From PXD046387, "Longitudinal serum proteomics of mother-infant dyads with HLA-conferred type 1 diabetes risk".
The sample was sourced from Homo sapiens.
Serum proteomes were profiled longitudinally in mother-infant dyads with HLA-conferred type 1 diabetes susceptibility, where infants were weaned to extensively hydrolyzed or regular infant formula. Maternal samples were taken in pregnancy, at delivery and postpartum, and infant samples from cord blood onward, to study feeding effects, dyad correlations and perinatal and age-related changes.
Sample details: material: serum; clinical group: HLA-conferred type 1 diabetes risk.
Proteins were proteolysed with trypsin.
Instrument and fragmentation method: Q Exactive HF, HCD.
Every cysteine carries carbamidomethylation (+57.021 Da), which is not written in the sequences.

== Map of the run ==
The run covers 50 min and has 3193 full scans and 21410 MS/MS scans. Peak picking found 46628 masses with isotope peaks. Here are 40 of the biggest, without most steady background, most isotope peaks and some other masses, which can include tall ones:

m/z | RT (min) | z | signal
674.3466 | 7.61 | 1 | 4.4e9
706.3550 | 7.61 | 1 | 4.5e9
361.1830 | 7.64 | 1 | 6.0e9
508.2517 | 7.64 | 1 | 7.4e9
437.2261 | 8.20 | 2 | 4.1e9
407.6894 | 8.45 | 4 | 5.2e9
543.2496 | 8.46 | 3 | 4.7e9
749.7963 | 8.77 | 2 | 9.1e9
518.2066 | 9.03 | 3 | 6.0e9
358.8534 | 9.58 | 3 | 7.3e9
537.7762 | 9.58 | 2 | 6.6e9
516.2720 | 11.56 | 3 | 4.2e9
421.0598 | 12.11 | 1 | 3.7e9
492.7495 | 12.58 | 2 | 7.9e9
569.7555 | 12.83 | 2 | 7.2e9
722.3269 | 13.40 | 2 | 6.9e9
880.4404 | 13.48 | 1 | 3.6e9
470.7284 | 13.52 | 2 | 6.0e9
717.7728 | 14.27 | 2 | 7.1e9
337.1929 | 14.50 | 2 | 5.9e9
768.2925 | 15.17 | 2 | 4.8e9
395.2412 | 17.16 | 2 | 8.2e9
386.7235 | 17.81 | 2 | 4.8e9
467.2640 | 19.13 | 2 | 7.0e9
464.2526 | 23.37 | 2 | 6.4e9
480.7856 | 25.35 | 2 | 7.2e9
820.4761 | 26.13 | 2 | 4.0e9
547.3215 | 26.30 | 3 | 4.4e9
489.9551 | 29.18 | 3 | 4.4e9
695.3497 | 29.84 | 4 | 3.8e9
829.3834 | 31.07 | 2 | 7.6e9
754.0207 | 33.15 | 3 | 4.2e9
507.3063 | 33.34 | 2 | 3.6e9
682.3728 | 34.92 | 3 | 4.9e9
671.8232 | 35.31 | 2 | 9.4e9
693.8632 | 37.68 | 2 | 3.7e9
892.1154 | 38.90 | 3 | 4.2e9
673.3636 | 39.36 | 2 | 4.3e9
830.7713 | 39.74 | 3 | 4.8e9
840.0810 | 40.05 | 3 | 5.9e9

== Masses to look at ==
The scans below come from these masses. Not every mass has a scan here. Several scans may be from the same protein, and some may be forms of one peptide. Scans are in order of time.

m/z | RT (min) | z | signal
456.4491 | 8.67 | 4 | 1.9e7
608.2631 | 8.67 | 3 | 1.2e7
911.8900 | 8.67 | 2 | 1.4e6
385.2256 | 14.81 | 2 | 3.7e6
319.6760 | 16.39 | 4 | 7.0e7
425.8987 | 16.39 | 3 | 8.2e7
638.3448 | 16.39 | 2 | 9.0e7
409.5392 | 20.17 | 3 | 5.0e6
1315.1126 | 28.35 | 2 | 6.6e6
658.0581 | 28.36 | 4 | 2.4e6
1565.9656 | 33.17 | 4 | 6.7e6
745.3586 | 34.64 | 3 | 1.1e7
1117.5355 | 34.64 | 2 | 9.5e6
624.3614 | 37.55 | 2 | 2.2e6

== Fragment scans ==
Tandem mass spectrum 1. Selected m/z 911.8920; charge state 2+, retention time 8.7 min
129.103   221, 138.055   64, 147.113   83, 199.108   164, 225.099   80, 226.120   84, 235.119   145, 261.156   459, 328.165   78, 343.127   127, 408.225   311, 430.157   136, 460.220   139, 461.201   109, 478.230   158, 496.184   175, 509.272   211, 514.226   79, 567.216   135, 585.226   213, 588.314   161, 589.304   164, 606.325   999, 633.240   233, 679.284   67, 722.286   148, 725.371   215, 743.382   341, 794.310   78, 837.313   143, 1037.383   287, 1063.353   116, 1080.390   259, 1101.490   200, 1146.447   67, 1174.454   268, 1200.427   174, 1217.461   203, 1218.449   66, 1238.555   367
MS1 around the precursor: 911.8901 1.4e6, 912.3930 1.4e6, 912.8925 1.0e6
Peak identities: y1 (147.11) | y2 (261.16) | y3 (408.23) | y4 (509.27) | y5 (606.33) | y6 (743.38) | y9 (1101.49) | y10 (1238.56) | b5 (585.23) | b6 (722.29) | b7 (837.31) | b9 (1080.39) | b10 (1217.46) | y1-H2O (129.10) | y5-H2O (588.31) | y5-NH3 (589.30) | y6-H2O (725.37) | b3-H2O (343.13) | b4-H2O (430.16) | b5-H2O (567.22) | b10-NH3 (1200.43) | PT internal (199.11) | SH internal (225.10) | HP internal (235.12) | PTFN internal (460.22)
Peptide: [Carbamyl]-TDTSHHDQDHPTFNK
Probability correct: 0.90
From: Alpha-1-antitrypsin (SERPINA1, P01009)

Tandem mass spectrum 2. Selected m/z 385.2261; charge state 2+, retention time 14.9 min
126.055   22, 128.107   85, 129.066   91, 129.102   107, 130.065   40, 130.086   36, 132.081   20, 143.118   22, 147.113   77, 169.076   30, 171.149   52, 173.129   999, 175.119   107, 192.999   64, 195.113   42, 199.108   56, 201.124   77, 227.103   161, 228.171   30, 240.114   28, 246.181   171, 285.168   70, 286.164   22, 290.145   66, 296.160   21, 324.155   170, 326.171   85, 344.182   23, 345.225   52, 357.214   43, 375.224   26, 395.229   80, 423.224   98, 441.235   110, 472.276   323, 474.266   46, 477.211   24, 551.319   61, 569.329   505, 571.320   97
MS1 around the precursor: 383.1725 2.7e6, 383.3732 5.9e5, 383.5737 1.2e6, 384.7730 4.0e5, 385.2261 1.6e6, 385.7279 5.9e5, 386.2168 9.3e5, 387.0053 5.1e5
Peak identities: y1 (147.11) | y2 (246.18) | y3 (375.22) | y4 (472.28) | y5 (569.33) | y5²⁺ (285.17) | b2 (201.12) | b4 (395.23) | y1-H2O (129.10) | y1-NH3 (130.09) | y2-H2O (228.17) | y3-H2O (357.21) | y5-H2O (551.32) | a2 (173.13) | PP internal (195.11) | PE-CO internal (199.11) | PE internal (227.10) | PPE internal (324.16) | PEV internal (326.17) | PPEV internal (423.22)
Peptide: SIPPEVK
Probability correct: 0.99
From: Alpha-1-antitrypsin (SERPINA1, P01009) (or a close relative)

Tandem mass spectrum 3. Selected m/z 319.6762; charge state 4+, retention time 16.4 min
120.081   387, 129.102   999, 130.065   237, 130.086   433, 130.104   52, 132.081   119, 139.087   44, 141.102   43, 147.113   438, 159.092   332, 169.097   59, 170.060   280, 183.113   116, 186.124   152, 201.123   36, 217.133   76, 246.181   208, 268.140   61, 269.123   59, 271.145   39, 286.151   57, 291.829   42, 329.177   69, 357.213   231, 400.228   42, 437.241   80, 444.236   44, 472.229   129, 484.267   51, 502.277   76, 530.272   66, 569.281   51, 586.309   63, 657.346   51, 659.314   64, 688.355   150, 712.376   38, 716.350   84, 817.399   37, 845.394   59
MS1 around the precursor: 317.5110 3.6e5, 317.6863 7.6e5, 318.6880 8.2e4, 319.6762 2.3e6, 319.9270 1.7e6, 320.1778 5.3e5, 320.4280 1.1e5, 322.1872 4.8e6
Peak identities: y1 (147.11) | y2 (246.18) | b2 (186.12) | b5 (657.35) | b5²⁺ (329.18) | y1-H2O (129.10) | y1-NH3 (130.09) | y3-H2O (357.21) | y7-NH3²⁺ (444.24) | b2-NH3 (169.10) | ER-H2O internal (268.14) | ER internal (286.15) | WER internal (472.23) | ERPF internal (530.27) | WERP internal (569.28) | F immonium (120.08) | W immonium (159.09) | y1-H2O iso1 (130.10)
Peptide: GKWERPFEVK
Probability correct: 0.90
From: Alpha-1-antitrypsin (SERPINA1, P01009)

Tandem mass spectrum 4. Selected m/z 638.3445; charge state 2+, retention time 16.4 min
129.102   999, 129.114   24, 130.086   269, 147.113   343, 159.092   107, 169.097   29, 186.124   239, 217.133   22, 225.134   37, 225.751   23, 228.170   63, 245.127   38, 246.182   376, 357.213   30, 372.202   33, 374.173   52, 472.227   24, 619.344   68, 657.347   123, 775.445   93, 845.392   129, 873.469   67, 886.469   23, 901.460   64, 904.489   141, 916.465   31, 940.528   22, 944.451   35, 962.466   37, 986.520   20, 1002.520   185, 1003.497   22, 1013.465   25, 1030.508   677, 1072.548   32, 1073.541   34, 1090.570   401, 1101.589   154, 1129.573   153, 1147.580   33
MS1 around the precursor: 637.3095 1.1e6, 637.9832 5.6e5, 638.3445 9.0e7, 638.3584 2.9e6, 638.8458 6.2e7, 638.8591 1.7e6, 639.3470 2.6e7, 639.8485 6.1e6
Same neutral mass as scan 3, in a different charge state and at about the same time. The peaks in common include scan 3's b2, b5, y1 and y2.
Peak identities: y1 (147.11) | y2 (246.18) | y5 (619.34) | y6 (775.45) | y7 (904.49) | y8 (1090.57) | b2 (186.12) | b3 (372.20) | b5 (657.35) | b7 (901.46) | b8 (1030.51) | b9 (1129.57) | y1-H2O (129.10) | y1-NH3 (130.09) | y2-H2O (228.17) | y3-H2O (357.21) | y7-H2O (886.47) | y8-H2O (1072.55) | y8-NH3 (1073.54) | b2-NH3 (169.10) | a7 (873.47) | a8 (1002.52) | a9 (1101.59) | PF-CO internal (217.13) | PF internal (245.13) | PFE internal (374.17) | WER internal (472.23) | R immonium (129.11) | W immonium (159.09)
Peptide: GKWERPFEVK
Probability correct: 0.99
From: Alpha-1-antitrypsin (SERPINA1, P01009)

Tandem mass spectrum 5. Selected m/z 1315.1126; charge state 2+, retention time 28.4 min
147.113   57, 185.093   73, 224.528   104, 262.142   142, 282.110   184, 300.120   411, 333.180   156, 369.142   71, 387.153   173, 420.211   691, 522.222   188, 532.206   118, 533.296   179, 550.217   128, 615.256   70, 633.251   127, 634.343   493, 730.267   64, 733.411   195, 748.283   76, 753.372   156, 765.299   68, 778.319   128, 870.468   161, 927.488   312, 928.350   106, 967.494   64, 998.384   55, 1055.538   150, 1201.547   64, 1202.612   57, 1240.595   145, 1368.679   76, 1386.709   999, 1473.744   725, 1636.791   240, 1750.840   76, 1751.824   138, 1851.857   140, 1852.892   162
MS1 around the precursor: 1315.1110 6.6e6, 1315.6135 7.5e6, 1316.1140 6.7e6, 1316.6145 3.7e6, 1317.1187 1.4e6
Peak identities: y1 (147.11) | y2 (262.14) | y3 (333.18) | y4 (420.21) | y5 (533.30) | y6 (634.34) | y7 (733.41) | y8 (870.47) | y9 (927.49) | y10 (1055.54) | y11 (1202.61) | y13 (1386.71) | y14 (1473.74) | y15 (1636.79) | y16 (1750.84) | y17 (1851.86) | b6 (615.26) | b7 (778.32) | y13-H2O (1368.68) | PS internal (185.09) | DPS-H2O internal (282.11) | DPS internal (300.12) | PSDS internal (387.15) | PSDSY internal (550.22)
Peptide: IDPSDSYTNYSPSFQGHVTISADK
Probability correct: 0.99
From: Immunoglobulin heavy variable 5-10-1 (IGHV5-10-1, A0A0J9YXX1)

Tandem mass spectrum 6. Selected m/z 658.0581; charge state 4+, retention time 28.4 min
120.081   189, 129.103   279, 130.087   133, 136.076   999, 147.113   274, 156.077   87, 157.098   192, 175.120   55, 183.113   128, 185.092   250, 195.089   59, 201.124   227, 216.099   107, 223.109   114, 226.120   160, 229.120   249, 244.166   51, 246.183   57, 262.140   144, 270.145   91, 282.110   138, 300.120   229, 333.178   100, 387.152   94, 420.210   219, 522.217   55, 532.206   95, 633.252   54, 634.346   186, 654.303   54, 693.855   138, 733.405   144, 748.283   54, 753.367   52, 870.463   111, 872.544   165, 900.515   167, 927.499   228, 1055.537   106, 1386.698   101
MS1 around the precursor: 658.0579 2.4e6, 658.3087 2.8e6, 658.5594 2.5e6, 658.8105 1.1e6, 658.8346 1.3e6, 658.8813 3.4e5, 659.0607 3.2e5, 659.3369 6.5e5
The same neutral mass as scan 5, at another charge and at about the same time. The peaks in common include scan 5's y3, y4, y6, y7, y8, y9, y10 and y13.
Peak identities: y1 (147.11) | y2 (262.14) | y3 (333.18) | y4 (420.21) | y6 (634.35) | y7 (733.41) | y8 (870.46) | y9 (927.50) | y10 (1055.54) | y13 (1386.70) | y13²⁺ (693.86) | b2 (229.12) | y1-H2O (129.10) | y1-NH3 (130.09) | a2 (201.12) | PS-CO internal (157.10) | PS internal (185.09) | GH internal (195.09) | TN internal (216.10) | DPS-H2O internal (282.11) | DPS internal (300.12) | PSDS internal (387.15) | PSFQGH internal (654.30) | F immonium (120.08) | Y immonium (136.08)
Peptide: IDPSDSYTNYSPSFQGHVTISADK
Probability correct: 0.90
From: Immunoglobulin heavy variable 5-10-1 (IGHV5-10-1, A0A0J9YXX1)

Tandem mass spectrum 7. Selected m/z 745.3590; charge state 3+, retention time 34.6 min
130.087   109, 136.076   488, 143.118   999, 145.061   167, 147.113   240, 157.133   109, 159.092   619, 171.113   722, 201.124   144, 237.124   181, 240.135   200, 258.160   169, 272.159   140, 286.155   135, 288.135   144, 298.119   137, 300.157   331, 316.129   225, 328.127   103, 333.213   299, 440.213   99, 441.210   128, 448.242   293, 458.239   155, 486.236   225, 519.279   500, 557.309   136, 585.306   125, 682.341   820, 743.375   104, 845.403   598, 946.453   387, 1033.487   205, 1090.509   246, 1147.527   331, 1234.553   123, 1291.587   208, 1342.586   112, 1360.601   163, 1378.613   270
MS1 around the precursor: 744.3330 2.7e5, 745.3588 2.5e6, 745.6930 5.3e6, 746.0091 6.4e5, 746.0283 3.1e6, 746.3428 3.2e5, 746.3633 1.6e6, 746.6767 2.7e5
Peak identities: y1 (147.11) | y3 (333.21) | y4 (448.24) | y5 (519.28) | y6 (682.34) | y7 (845.40) | y8 (946.45) | y9 (1033.49) | y10 (1090.51) | y11 (1147.53) | y12 (1234.55) | y13 (1291.59) | y14 (1378.61) | b2 (171.11) | b3 (300.16) | b4 (486.24) | b5 (585.31) | b7 (743.38) | y1-NH3 (130.09) | y14-H2O (1360.60) | a2 (143.12) | a3 (272.16) | a4 (458.24) | a5 (557.31) | SG internal (145.06) | IS internal (201.12) | WV-CO internal (258.16) | WV internal (286.16) | EW-CO internal (288.14) | EW-H2O internal (298.12) | EW internal (316.13) | Y immonium (136.08) | W immonium (159.09)
Peptide: GLEWVSAISGSGGSTYYADSVK
Probability correct: 0.99
From: Immunoglobulin heavy variable 3-23 (IGHV3-23, P01764)

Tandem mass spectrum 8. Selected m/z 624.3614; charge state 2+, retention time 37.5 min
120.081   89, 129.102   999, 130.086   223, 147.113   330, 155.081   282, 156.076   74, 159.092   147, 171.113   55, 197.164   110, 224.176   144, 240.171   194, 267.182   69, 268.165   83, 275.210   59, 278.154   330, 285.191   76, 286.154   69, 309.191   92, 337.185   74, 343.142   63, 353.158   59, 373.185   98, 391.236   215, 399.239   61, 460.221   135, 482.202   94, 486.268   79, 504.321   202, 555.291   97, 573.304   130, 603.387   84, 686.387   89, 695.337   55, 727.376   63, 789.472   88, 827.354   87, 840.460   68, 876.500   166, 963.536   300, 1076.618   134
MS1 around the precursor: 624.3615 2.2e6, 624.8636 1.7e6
Peak identities: y1 (147.11) | y2 (278.15) | y3 (391.24) | y4 (504.32) | y5 (603.39) | y6 (789.47) | y7 (876.50) | y8 (963.54) | y9 (1076.62) | b2 (285.19) | y1-H2O (129.10) | y1-NH3 (130.09) | b2-H2O (267.18) | b2-NH3 (268.17) | b6-NH3 (727.38) | b7-NH3 (840.46) | WV internal (286.15) | SWV internal (373.19) | WVL internal (399.24) | SSWV internal (460.22) | SWVL internal (486.27) | W immonium (159.09)
Peptide: [Carbamyl]-KLSSWVLLMK
Probability correct: 0.90
From: Alpha-1-antitrypsin (SERPINA1, P01009)

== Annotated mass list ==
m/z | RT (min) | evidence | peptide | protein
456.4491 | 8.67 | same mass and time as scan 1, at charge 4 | [Carbamyl]-TDTSHHDQDHPTFNK | SERPINA1
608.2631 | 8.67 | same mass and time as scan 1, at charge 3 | [Carbamyl]-TDTSHHDQDHPTFNK | SERPINA1
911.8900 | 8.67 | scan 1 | [Carbamyl]-TDTSHHDQDHPTFNK | SERPINA1
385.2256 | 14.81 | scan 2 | SIPPEVK | SERPINA1 (or a close relative)
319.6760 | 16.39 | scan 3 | GKWERPFEVK | SERPINA1
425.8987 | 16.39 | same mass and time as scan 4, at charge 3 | GKWERPFEVK | SERPINA1
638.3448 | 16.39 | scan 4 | GKWERPFEVK | SERPINA1
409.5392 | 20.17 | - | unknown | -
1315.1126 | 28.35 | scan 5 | IDPSDSYTNYSPSFQGHVTISADK | IGHV5-10-1
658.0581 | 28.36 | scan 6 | IDPSDSYTNYSPSFQGHVTISADK | IGHV5-10-1
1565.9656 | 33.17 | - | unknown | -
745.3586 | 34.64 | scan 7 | GLEWVSAISGSGGSTYYADSVK | IGHV3-23
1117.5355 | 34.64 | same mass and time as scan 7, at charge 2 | GLEWVSAISGSGGSTYYADSVK | IGHV3-23
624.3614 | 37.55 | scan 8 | [Carbamyl]-KLSSWVLLMK | SERPINA1

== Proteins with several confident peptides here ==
- Scans 1, 2, 3, 4 and 8: 4 peptides of Alpha-1-antitrypsin (SERPINA1, P01009). These scans cover residues 35-49, 216-225, 258-267 and 383-389 of its 418 residues. 1 of the peptides could also come from a close relative.